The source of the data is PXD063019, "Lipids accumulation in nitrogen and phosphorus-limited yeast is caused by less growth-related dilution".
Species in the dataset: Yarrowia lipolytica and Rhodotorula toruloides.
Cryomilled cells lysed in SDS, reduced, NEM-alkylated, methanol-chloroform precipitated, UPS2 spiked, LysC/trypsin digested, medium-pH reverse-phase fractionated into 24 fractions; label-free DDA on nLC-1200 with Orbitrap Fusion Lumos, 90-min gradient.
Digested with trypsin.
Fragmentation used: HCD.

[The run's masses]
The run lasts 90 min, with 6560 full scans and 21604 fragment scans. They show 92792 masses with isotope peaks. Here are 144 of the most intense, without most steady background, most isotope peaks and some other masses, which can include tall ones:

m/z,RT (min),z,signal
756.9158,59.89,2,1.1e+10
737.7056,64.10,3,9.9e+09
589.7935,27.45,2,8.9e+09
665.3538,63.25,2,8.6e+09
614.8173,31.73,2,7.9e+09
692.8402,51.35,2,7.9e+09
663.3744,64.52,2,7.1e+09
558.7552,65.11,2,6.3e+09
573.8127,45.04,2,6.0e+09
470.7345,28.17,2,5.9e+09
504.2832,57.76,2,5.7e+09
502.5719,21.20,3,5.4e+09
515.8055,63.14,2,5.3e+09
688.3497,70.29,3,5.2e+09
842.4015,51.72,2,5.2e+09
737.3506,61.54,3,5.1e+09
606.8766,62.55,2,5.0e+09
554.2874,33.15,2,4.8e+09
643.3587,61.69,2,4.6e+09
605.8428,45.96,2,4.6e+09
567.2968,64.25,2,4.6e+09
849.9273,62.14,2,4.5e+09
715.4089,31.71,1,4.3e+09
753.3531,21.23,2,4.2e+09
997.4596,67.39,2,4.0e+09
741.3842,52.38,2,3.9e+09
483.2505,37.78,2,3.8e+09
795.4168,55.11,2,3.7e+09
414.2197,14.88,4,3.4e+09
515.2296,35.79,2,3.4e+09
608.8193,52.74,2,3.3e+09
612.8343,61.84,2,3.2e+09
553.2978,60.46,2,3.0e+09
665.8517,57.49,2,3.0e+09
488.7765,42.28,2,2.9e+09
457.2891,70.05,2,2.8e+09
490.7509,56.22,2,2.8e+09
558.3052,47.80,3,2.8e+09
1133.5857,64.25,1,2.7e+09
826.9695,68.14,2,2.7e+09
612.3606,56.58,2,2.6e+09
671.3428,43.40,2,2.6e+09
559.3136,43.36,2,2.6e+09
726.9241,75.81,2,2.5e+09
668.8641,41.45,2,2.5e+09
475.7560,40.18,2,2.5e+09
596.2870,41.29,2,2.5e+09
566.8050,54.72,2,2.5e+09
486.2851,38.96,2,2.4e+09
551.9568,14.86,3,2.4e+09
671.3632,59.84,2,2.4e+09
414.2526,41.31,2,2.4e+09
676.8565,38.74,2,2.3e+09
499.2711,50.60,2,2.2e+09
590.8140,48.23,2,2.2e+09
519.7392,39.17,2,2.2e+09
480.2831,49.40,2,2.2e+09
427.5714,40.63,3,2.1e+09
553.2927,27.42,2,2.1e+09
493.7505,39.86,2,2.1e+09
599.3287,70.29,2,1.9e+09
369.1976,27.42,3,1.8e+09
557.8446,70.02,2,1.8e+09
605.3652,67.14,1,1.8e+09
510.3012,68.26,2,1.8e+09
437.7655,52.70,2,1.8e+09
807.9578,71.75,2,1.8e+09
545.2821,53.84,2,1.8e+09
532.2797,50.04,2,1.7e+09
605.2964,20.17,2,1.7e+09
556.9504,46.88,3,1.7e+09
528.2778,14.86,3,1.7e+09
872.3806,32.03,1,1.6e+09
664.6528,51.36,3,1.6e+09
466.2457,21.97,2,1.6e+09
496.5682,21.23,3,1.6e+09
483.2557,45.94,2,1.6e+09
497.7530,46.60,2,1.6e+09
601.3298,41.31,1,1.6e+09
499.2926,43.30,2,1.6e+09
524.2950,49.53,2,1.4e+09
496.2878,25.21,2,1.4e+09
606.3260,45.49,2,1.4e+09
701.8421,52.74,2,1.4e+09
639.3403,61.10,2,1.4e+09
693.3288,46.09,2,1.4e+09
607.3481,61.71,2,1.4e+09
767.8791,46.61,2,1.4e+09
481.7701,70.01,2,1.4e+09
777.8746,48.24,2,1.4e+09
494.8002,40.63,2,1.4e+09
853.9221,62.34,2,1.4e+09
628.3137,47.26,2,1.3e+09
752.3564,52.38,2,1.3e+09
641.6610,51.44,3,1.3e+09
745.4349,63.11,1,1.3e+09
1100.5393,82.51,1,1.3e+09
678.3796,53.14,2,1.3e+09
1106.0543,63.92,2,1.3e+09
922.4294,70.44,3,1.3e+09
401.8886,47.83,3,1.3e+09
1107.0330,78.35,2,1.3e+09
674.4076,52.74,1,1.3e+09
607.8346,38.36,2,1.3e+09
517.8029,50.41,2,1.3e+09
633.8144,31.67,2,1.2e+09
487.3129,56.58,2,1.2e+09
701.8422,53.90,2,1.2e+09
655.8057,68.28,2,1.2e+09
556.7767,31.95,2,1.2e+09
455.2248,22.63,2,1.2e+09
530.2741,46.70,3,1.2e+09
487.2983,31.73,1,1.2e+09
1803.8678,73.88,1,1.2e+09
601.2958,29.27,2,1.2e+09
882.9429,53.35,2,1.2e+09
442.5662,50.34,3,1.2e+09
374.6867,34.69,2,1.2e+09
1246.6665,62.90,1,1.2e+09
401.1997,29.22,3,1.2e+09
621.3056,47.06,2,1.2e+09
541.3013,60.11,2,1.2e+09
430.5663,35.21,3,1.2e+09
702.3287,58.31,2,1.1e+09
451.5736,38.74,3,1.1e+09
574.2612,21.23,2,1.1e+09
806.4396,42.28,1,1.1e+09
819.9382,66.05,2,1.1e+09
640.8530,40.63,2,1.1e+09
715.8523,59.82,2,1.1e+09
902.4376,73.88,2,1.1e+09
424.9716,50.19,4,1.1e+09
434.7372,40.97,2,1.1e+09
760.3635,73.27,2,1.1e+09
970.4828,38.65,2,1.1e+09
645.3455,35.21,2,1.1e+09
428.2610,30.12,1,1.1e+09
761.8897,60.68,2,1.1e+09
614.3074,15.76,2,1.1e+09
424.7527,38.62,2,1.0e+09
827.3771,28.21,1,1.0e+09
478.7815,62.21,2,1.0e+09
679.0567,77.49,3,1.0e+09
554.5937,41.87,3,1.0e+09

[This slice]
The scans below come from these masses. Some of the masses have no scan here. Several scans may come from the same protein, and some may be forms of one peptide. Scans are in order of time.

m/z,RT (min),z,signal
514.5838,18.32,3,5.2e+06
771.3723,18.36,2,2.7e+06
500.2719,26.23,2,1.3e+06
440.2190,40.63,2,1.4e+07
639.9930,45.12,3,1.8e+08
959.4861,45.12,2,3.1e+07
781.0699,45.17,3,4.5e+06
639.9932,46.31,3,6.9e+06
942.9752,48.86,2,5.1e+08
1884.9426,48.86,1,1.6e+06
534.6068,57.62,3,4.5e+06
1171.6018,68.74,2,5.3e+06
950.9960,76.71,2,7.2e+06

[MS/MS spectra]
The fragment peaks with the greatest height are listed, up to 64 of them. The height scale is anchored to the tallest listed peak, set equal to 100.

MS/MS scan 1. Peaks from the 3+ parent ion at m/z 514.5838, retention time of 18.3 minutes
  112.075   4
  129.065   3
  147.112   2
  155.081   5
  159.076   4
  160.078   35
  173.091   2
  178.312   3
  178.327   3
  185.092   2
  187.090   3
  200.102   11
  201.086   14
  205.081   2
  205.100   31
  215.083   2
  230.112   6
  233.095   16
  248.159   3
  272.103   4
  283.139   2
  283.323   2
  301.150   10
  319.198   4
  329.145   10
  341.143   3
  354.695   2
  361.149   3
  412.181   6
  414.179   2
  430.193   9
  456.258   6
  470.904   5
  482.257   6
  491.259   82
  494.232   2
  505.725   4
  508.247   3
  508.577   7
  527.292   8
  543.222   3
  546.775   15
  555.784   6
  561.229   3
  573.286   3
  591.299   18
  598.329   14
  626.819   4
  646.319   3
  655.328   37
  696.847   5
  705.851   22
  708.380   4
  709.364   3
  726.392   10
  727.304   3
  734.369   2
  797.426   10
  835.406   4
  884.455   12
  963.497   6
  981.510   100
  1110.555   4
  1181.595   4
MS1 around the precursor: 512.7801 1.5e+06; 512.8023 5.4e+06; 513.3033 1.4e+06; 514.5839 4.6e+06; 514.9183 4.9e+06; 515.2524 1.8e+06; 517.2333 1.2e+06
Best hit: MTGAAEPSAQAAHATK - 99%
Ion assignments: [(129.065, "int(GA)"), (147.112, "y1"), (155.081, "int(AT-H2O)"), (159.076, "int(TG)"), (173.091, "int(AT)"), (185.092, "int(PS)"), (200.102, "int(AQ)"), (201.086, "int(AE)"), (205.100, "a2"), (215.083, "b2-H2O"), (230.112, "int(TGA)"), (233.095, "b2"), (248.159, "y2"), (272.103, "b3-H2O"), (301.150, "int(TGAA)"), (319.198, "y3"), (329.145, "int(GAAE)"), (354.695, "y7-H2O++"), (361.149, "b4"), (414.179, "b5-H2O"), (456.258, "y4"), (470.904, "y15+++"), (482.257, "y10-H2O++"), (491.259, "y10++"), (508.577, "prec-H2O+++"), (527.292, "y5"), (543.222, "b6-H2O"), (546.775, "y11-H2O++"), (555.784, "y11++"), (561.229, "b6"), (591.299, "y12++"), (598.329, "y6"), (626.819, "y13++"), (646.319, "y14-H2O++"), (655.328, "y14++"), (696.847, "y15-H2O++"), (705.851, "y15++"), (708.380, "y7-H2O"), (709.364, "y7-NH3"), (726.392, "y7"), (727.304, "b8-H2O"), (797.426, "y8"), (884.455, "y9"), (963.497, "y10-H2O"), (981.510, "y10"), (1110.555, "y11"), (1181.595, "y12")]

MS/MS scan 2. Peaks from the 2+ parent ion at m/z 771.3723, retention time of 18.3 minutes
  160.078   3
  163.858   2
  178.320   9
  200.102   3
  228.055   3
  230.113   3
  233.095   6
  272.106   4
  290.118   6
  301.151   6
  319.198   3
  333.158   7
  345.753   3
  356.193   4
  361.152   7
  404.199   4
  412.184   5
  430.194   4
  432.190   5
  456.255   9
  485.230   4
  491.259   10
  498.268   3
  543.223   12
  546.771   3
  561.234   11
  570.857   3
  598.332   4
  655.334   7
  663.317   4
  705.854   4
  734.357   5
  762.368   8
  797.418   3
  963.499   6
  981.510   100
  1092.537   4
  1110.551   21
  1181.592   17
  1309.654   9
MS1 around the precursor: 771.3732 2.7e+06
Same neutral mass as scan 1, in a different charge state and at about the same time. Recurring here: scan 1's y6, y8, y10, y10++, y11, y12, y14++ and y15++.
Best hit: MTGAAEPSAQAAHATK - 99%
Ion assignments: [(200.102, "int(AQ)"), (230.113, "int(TGA)"), (233.095, "b2"), (272.106, "b3-H2O"), (290.118, "b3"), (301.151, "int(TGAA)"), (319.198, "y3"), (333.158, "a4"), (361.152, "b4"), (404.199, "a5"), (432.190, "b5"), (456.255, "y4"), (491.259, "y10++"), (543.223, "b6-H2O"), (546.771, "y11-H2O++"), (561.234, "b6"), (598.332, "y6"), (655.334, "y14++"), (705.854, "y15++"), (762.368, "prec-H2O++"), (797.418, "y8"), (963.499, "y10-H2O"), (981.510, "y10"), (1092.537, "y11-H2O"), (1110.551, "y11"), (1181.592, "y12"), (1309.654, "y14")]

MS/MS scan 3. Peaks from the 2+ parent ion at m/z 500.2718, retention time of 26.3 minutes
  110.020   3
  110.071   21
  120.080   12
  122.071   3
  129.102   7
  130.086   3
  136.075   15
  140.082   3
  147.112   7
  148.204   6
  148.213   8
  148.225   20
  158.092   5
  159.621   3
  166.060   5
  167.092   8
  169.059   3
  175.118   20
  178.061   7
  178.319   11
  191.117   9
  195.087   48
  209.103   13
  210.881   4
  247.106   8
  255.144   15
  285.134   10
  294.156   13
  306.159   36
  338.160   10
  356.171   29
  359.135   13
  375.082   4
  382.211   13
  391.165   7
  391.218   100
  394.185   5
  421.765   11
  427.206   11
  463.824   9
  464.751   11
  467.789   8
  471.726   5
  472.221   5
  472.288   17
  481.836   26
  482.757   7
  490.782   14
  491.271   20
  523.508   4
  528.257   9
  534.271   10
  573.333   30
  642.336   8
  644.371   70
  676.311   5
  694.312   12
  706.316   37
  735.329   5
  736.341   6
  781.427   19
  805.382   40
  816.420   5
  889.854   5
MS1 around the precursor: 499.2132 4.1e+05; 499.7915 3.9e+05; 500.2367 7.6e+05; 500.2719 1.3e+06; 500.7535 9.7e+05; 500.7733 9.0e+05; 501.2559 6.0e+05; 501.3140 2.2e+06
Best hit: AFHATPISR - 95%
Ion assignments: [(110.071, "imm H"), (120.080, "imm F"), (158.092, "y1-NH3"), (175.118, "y1"), (191.117, "a2"), (209.103, "int(HA)"), (285.134, "int(FH)"), (338.160, "b3-H2O"), (356.171, "b3"), (382.211, "y7-H2O++"), (391.218, "y7++"), (427.206, "b4"), (464.751, "y8++"), (472.288, "y4"), (491.271, "prec-H2O++"), (528.257, "b5"), (573.333, "y5"), (644.371, "y6"), (781.427, "y7")]

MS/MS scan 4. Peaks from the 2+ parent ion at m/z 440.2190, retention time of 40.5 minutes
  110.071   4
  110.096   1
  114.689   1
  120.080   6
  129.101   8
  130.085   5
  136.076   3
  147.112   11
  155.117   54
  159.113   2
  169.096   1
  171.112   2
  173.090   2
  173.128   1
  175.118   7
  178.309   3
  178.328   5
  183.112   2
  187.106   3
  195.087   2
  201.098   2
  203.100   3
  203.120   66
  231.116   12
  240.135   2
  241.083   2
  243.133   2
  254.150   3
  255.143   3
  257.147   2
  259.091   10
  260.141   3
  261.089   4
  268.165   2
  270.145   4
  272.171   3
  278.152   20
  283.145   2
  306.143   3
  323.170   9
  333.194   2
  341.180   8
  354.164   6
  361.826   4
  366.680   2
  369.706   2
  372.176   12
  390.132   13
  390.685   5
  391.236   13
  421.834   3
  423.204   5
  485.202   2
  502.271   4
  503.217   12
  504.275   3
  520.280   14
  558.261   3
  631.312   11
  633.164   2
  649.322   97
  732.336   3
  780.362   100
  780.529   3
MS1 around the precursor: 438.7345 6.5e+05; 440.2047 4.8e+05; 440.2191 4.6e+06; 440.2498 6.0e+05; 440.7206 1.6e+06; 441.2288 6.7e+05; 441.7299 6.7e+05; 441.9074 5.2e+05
Best hit: VMEELMK - 99%
Ion assignments: [(129.101, "y1-H2O"), (130.085, "y1-NH3"), (147.112, "y1"), (203.120, "a2"), (231.116, "b2"), (241.083, "int(EE-H2O)"), (243.133, "int(EL)"), (259.091, "int(EE)"), (260.141, "y2-H2O"), (261.089, "int(ME)"), (278.152, "y2"), (354.164, "int(EEL-H2O)"), (372.176, "int(EEL)"), (390.132, "int(MEE)"), (390.685, "y6++"), (391.236, "y3"), (502.271, "y4-H2O"), (503.217, "int(MEEL)"), (520.280, "y4"), (631.312, "y5-H2O"), (649.322, "y5"), (780.362, "y6")]

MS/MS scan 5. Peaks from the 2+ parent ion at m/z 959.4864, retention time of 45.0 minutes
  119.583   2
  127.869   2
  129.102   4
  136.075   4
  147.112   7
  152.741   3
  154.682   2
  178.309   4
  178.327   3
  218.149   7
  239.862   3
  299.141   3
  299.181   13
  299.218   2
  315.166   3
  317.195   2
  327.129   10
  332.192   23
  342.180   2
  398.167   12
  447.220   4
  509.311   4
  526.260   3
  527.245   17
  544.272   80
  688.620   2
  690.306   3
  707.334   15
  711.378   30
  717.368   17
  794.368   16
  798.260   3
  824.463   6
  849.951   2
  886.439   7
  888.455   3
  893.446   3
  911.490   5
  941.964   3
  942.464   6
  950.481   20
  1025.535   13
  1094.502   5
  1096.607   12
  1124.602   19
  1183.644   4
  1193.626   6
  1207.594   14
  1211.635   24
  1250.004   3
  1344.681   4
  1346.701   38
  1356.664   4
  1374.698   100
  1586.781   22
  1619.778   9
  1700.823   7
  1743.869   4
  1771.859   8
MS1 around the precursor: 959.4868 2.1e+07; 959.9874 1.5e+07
Best hit: AARPISDLSNVSYPDNAK - 99%
Ion assignments: [(129.102, "y1-H2O"), (136.075, "imm Y"), (147.112, "y1"), (218.149, "y2"), (299.181, "b3"), (315.166, "y3-NH3"), (327.129, "int(PDN)"), (332.192, "y3"), (398.167, "int(PDNA)"), (447.220, "y4"), (526.260, "y5-H2O"), (527.245, "y5-NH3"), (544.272, "y5"), (690.306, "y6-NH3"), (707.334, "y6"), (711.378, "b7"), (794.368, "y7"), (824.463, "b8"), (886.439, "b17++"), (888.455, "y16++"), (911.490, "b9"), (950.481, "prec-H2O++"), (1025.535, "b10"), (1094.502, "y10"), (1096.607, "a11"), (1124.602, "b11"), (1183.644, "a12"), (1193.626, "b12-H2O"), (1207.594, "y11"), (1211.635, "b12"), (1346.701, "a13"), (1374.698, "b13"), (1586.781, "b15"), (1619.778, "y15"), (1700.823, "b16"), (1743.869, "a17"), (1771.859, "b17")]

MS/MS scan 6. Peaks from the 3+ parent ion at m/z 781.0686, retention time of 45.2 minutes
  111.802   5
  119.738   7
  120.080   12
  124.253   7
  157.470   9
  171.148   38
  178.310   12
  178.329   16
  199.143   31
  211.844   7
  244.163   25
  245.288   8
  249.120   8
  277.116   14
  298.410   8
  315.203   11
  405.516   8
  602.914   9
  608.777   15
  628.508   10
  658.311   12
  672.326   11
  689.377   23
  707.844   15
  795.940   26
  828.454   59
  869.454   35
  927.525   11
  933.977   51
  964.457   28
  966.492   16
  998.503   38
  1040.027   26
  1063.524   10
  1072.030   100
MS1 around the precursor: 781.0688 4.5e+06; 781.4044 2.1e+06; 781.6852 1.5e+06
Best hit: VVFEEM[Oxidation]GRPPANAVGTGAQVAPK - 99%
Ion assignments: [(120.080, "imm F"), (171.148, "a2"), (199.143, "b2"), (244.163, "y2"), (277.116, "int(FE)"), (315.203, "y3"), (672.326, "b12++"), (689.377, "y15++"), (707.844, "b13++"), (795.940, "y17++"), (828.454, "y9"), (869.454, "y18++"), (927.525, "y10"), (933.977, "y19++"), (964.457, "b8"), (998.503, "y20++"), (1040.027, "y21-CH4SO++"), (1063.524, "y21-NH3++"), (1072.030, "y21++")]

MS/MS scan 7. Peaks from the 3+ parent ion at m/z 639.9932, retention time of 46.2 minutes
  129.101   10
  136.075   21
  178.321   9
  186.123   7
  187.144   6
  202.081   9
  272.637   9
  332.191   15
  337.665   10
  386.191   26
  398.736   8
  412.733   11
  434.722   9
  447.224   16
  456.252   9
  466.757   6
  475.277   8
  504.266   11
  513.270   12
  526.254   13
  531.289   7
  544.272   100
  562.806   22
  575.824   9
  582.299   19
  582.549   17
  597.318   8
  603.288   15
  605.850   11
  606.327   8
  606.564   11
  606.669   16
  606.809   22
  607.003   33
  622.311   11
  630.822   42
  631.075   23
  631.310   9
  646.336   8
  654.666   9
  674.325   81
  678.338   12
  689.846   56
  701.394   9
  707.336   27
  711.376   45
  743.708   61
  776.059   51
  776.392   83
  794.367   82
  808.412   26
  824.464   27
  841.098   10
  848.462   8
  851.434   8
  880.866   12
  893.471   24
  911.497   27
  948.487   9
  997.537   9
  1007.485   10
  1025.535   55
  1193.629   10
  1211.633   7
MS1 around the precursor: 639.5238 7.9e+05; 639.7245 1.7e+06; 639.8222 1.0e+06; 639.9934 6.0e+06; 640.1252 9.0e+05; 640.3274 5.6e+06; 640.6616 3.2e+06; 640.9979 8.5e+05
The same neutral mass as scan 5, at another charge. Shared peaks include that scan's b9, b10, b12, y3, y4, y5, y6 and y7.
Best hit: AARPISDLSNVSYPDNAK - 99%
Ion assignments: [(129.101, "y1-H2O"), (136.075, "imm Y"), (202.081, "int(SN)"), (272.637, "y5++"), (332.191, "y3"), (412.733, "b8++"), (447.224, "y4"), (456.252, "b9++"), (504.266, "b10-H2O++"), (513.270, "b10++"), (526.254, "y5-H2O"), (544.272, "y5"), (562.806, "b11++"), (597.318, "b12-H2O++"), (606.327, "b12++"), (707.336, "y6"), (711.376, "b7"), (794.367, "y7"), (824.464, "b8"), (893.471, "b9-H2O"), (911.497, "b9"), (997.537, "a10"), (1007.485, "y9"), (1025.535, "b10"), (1193.629, "b12-H2O"), (1211.633, "b12")]

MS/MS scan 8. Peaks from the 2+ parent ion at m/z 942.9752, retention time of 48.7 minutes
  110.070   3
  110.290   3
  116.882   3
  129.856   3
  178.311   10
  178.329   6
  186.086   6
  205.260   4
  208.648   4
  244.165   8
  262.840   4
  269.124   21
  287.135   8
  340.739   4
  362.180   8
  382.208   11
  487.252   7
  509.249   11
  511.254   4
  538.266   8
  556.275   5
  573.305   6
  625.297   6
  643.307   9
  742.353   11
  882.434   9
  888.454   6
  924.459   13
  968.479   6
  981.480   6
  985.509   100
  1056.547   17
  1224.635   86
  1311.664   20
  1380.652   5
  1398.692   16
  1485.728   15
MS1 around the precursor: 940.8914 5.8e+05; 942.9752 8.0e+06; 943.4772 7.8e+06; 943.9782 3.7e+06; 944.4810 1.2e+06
Best hit: NATLSSSPAAPPAFSNGAPK - 99%
Ion assignments: [(186.086, "b2"), (244.165, "y2"), (269.124, "b3-H2O"), (287.135, "b3"), (382.208, "b4-H2O"), (487.252, "b5"), (556.275, "b6-H2O"), (573.305, "y6"), (643.307, "b7-H2O"), (882.434, "b10-H2O"), (888.454, "y9"), (968.479, "y10-NH3"), (985.509, "y10"), (1056.547, "y11"), (1224.635, "y13"), (1311.664, "y14"), (1398.692, "y15"), (1485.728, "y16")]

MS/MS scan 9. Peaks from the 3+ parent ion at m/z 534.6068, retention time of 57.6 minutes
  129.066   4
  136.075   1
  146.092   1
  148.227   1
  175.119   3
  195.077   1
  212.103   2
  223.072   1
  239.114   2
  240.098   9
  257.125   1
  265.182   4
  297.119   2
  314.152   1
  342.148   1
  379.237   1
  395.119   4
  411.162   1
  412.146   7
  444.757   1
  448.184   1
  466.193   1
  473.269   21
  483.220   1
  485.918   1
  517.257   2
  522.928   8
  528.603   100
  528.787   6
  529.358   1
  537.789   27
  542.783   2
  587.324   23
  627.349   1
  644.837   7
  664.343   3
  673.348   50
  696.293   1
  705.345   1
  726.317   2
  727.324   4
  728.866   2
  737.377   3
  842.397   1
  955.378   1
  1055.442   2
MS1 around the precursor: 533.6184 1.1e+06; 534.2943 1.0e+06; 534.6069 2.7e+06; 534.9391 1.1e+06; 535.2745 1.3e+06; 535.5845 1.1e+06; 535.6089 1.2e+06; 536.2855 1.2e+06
Best hit: QQGDVEGMLDVVRR - 99%
Ion assignments: [(175.119, "y1"), (239.114, "b2-H2O"), (240.098, "b2-NH3"), (257.125, "b2"), (265.182, "y4++"), (297.119, "b3-NH3"), (379.237, "y6++"), (411.162, "b4-H2O"), (412.146, "b4-NH3"), (444.757, "y7++"), (473.269, "y8++"), (528.603, "prec-H2O+++"), (528.787, "y9-H2O++"), (529.358, "y4"), (537.789, "y9++"), (587.324, "y10++"), (644.837, "y11++"), (664.343, "y12-H2O++"), (673.348, "y12++"), (696.293, "b7-H2O"), (705.345, "b13-H2O++"), (728.866, "y13-NH3++"), (737.377, "y13++"), (1055.442, "b10-H2O")]

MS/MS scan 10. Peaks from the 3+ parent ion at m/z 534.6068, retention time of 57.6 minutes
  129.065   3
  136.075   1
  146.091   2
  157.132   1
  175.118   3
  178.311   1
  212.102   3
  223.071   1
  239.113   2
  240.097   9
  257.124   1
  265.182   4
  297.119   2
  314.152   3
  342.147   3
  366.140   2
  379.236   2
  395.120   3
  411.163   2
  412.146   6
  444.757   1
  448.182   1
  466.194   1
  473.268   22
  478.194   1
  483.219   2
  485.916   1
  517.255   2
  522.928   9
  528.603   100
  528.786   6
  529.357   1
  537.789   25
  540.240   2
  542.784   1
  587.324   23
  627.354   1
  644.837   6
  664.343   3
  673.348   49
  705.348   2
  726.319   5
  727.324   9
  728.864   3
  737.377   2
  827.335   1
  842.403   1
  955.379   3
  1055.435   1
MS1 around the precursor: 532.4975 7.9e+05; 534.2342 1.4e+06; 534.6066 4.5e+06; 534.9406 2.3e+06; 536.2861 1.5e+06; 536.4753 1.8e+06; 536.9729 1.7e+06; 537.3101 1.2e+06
The same precursor as scan 9 and at about the same time. Shared peaks include that scan's y6++, y7++, y8++, y9++, y10++, y11++, y12++ and y13++.
Best hit: QQGDVEGMLDVVRR - 99%
Ion assignments: [(175.118, "y1"), (239.113, "b2-H2O"), (240.097, "b2-NH3"), (257.124, "b2"), (265.182, "y4++"), (297.119, "b3-NH3"), (379.236, "y6++"), (411.163, "b4-H2O"), (412.146, "b4-NH3"), (444.757, "y7++"), (473.268, "y8++"), (528.603, "prec-H2O+++"), (528.786, "y9-H2O++"), (529.357, "y4"), (537.789, "y9++"), (587.324, "y10++"), (627.354, "y5-NH3"), (644.837, "y11++"), (664.343, "y12-H2O++"), (673.348, "y12++"), (705.348, "b13-H2O++"), (728.864, "y13-NH3++"), (737.377, "y13++"), (827.335, "b8-H2O"), (1055.435, "b10-H2O")]

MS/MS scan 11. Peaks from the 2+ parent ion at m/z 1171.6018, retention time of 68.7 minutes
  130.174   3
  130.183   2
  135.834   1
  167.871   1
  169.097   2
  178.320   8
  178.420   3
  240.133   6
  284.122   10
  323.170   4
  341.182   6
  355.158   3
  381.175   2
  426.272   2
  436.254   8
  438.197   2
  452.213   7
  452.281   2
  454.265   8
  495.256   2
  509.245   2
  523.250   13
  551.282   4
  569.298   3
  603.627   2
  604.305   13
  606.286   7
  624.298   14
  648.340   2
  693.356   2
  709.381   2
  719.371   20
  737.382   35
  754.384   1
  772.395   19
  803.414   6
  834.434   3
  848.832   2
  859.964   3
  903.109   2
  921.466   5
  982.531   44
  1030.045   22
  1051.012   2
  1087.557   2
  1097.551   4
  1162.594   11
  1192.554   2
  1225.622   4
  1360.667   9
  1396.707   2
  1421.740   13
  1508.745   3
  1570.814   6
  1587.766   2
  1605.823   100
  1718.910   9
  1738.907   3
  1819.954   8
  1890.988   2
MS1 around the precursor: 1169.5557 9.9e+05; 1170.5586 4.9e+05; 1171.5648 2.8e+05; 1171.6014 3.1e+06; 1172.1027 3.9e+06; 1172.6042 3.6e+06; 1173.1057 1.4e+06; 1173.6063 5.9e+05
Best hit: PADPAATLPSPVQDPLPAPASSSR - 99%
Ion assignments: [(169.097, "b2"), (240.133, "int(PAA)"), (284.122, "b3"), (341.182, "int(PAAT)"), (381.175, "b4"), (452.213, "b5"), (454.265, "int(PAATL)"), (495.256, "a6"), (523.250, "b6"), (604.305, "y6"), (606.286, "b7-H2O"), (624.298, "b7"), (719.371, "b8-H2O"), (737.382, "b8"), (754.384, "y8-H2O"), (772.395, "y8"), (803.414, "y16++"), (834.434, "b9"), (859.964, "y17++"), (921.466, "b10"), (982.531, "y10"), (1030.045, "y21++"), (1087.557, "y22++"), (1097.551, "y11"), (1162.594, "prec-H2O++"), (1225.622, "y12"), (1360.667, "b14"), (1421.740, "y14"), (1570.814, "b16"), (1605.823, "y16"), (1718.910, "y17"), (1738.907, "b18"), (1819.954, "y18"), (1890.988, "y19")]

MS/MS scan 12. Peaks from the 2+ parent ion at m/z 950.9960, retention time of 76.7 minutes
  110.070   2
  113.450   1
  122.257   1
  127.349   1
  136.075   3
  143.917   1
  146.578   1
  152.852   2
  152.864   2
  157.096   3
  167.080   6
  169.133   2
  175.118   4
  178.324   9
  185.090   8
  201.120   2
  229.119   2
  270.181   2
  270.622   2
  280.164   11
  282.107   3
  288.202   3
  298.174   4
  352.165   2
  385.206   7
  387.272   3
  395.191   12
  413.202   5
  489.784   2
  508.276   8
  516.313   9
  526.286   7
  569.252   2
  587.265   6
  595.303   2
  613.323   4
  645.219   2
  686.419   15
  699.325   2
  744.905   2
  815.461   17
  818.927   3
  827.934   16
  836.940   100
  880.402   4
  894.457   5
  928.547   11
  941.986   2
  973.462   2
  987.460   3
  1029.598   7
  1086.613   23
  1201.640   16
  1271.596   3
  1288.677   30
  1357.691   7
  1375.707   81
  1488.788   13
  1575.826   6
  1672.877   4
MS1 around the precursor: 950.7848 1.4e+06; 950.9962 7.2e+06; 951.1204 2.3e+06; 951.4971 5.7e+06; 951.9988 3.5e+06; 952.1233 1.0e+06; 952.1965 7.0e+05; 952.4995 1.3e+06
Best hit: LDPSISSDGTIEGIEVLR - 99%
Ion assignments: [(157.096, "int(PS-CO)"), (167.080, "int(PS-H2O)"), (175.118, "y1"), (185.090, "int(PS)"), (201.120, "a2"), (229.119, "b2"), (288.202, "y2"), (298.174, "a3"), (385.206, "a4"), (387.272, "y3"), (395.191, "b4-H2O"), (413.202, "b4"), (508.276, "b5-H2O"), (516.313, "y4"), (526.286, "b5"), (587.265, "int(PSISSD)"), (595.303, "b6-H2O"), (613.323, "b6"), (686.419, "y6"), (744.905, "y14++"), (815.461, "y7"), (827.934, "y16-H2O++"), (836.940, "y16++"), (894.457, "y17++"), (928.547, "y8"), (941.986, "prec-H2O++"), (1029.598, "y9"), (1086.613, "y10"), (1201.640, "y11"), (1288.677, "y12"), (1357.691, "y13-H2O"), (1375.707, "y13"), (1488.788, "y14"), (1575.826, "y15"), (1672.877, "y16")]

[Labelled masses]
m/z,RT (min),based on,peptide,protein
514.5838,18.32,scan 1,MTGAAEPSAQAAHATK,[histone H3]-trimethyl-L-lysine(9) demethylase (A0A0K3CCW9)
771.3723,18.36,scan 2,MTGAAEPSAQAAHATK,[histone H3]-trimethyl-L-lysine(9) demethylase (A0A0K3CCW9)
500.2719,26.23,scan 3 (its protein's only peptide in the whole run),AFHATPISR,BY PROTMAP: gi|472580523|gb|EMS18315.1| endoplasmic reticulum protein [Rhodosporidium toruloides NP11] gi|647401908|emb|CDR48263.1| RHTO0S16e04808g1_1 [Rhodosporidium toruloides] (A0A0K3CGP4) (rests on one peptide)
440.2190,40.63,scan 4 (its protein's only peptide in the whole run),VMEELMK,BY PROTMAP: gi|472588542|gb|EMS26014.1| peroxisomal biogenesis factor 19 [Rhodosporidium toruloides NP11] gi|647396331|emb|CDR38412.1| RHTO0S03e09252g1_1 [Rhodosporidium toruloides] (A0A0K3CBW2) (rests on one peptide)
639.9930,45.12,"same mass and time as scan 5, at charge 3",AARPISDLSNVSYPDNAK,BY PROTMAP: gi|472587272|gb|EMS24771.1| translation initiation factor eIF-4F [Rhodosporidium toruloides NP11] gi|647401199|emb|CDR47281.1| RHTO0S14e01486g1_1 [Rhodosporidium toruloides] (A0A0K3CEB0)
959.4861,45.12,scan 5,AARPISDLSNVSYPDNAK,BY PROTMAP: gi|472587272|gb|EMS24771.1| translation initiation factor eIF-4F [Rhodosporidium toruloides NP11] gi|647401199|emb|CDR47281.1| RHTO0S14e01486g1_1 [Rhodosporidium toruloides] (A0A0K3CEB0)
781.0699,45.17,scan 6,VVFEEM[Oxidation]GRPPANAVGTGAQVAPK,BY PROTMAP: gi|472582692|gb|EMS20370.1| pentatricopeptide repeat protein [Rhodosporidium toruloides NP11] gi|647398986|emb|CDR43350.1| RHTO0S08e00386g1_1 [Rhodosporidium toruloides] (A0A0K3CD92)
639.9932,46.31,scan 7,AARPISDLSNVSYPDNAK,BY PROTMAP: gi|472587272|gb|EMS24771.1| translation initiation factor eIF-4F [Rhodosporidium toruloides NP11] gi|647401199|emb|CDR47281.1| RHTO0S14e01486g1_1 [Rhodosporidium toruloides] (A0A0K3CEB0)
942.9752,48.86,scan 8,NATLSSSPAAPPAFSNGAPK,BY PROTMAP: gi|472587272|gb|EMS24771.1| translation initiation factor eIF-4F [Rhodosporidium toruloides NP11] gi|647401199|emb|CDR47281.1| RHTO0S14e01486g1_1 [Rhodosporidium toruloides] (A0A0K3CEB0)
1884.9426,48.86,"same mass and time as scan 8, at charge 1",NATLSSSPAAPPAFSNGAPK,BY PROTMAP: gi|472587272|gb|EMS24771.1| translation initiation factor eIF-4F [Rhodosporidium toruloides NP11] gi|647401199|emb|CDR47281.1| RHTO0S14e01486g1_1 [Rhodosporidium toruloides] (A0A0K3CEB0)
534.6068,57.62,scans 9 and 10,QQGDVEGMLDVVRR,BY PROTMAP: gi|472582692|gb|EMS20370.1| pentatricopeptide repeat protein [Rhodosporidium toruloides NP11] gi|647398986|emb|CDR43350.1| RHTO0S08e00386g1_1 [Rhodosporidium toruloides] (A0A0K3CD92)
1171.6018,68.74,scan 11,PADPAATLPSPVQDPLPAPASSSR,[histone H3]-trimethyl-L-lysine(9) demethylase (A0A0K3CCW9)
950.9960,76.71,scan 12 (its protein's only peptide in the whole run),LDPSISSDGTIEGIEVLR,BY PROTMAP: gi|342321546|gb|EGU13479.1| D-amino-acid oxidase [Rhodotorula glutinis ATCC 204091] (A0A0K3CHW6) (rests on one peptide)

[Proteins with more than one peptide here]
- Scans 1, 2 and 11: 2 peptides of [histone H3]-trimethyl-L-lysine(9) demethylase (FGENESH: predicted gene_4.59, A0A0K3CCW9). These scans cover residues 1-40 of its 1277 residues.
- Scans 5, 7 and 8: 2 peptides of BY PROTMAP: gi|472587272|gb|EMS24771.1| translation initiation factor eIF-4F [Rhodosporidium toruloides NP11] gi|647401199|emb|CDR47281.1| RHTO0S14e01486g1_1 [Rhodosporidium toruloides] (FGENESH: predicted gene_2.561, A0A0K3CEB0). These scans cover residues 282-301 and 911-928 of its 1744 residues.
- Scans 6, 9 and 10: 2 peptides of BY PROTMAP: gi|472582692|gb|EMS20370.1| pentatricopeptide repeat protein [Rhodosporidium toruloides NP11] gi|647398986|emb|CDR43350.1| RHTO0S08e00386g1_1 [Rhodosporidium toruloides] (FGENESH: predicted gene_5.269, A0A0K3CD92). These scans cover residues 178-191 and 697-719 of its 785 residues.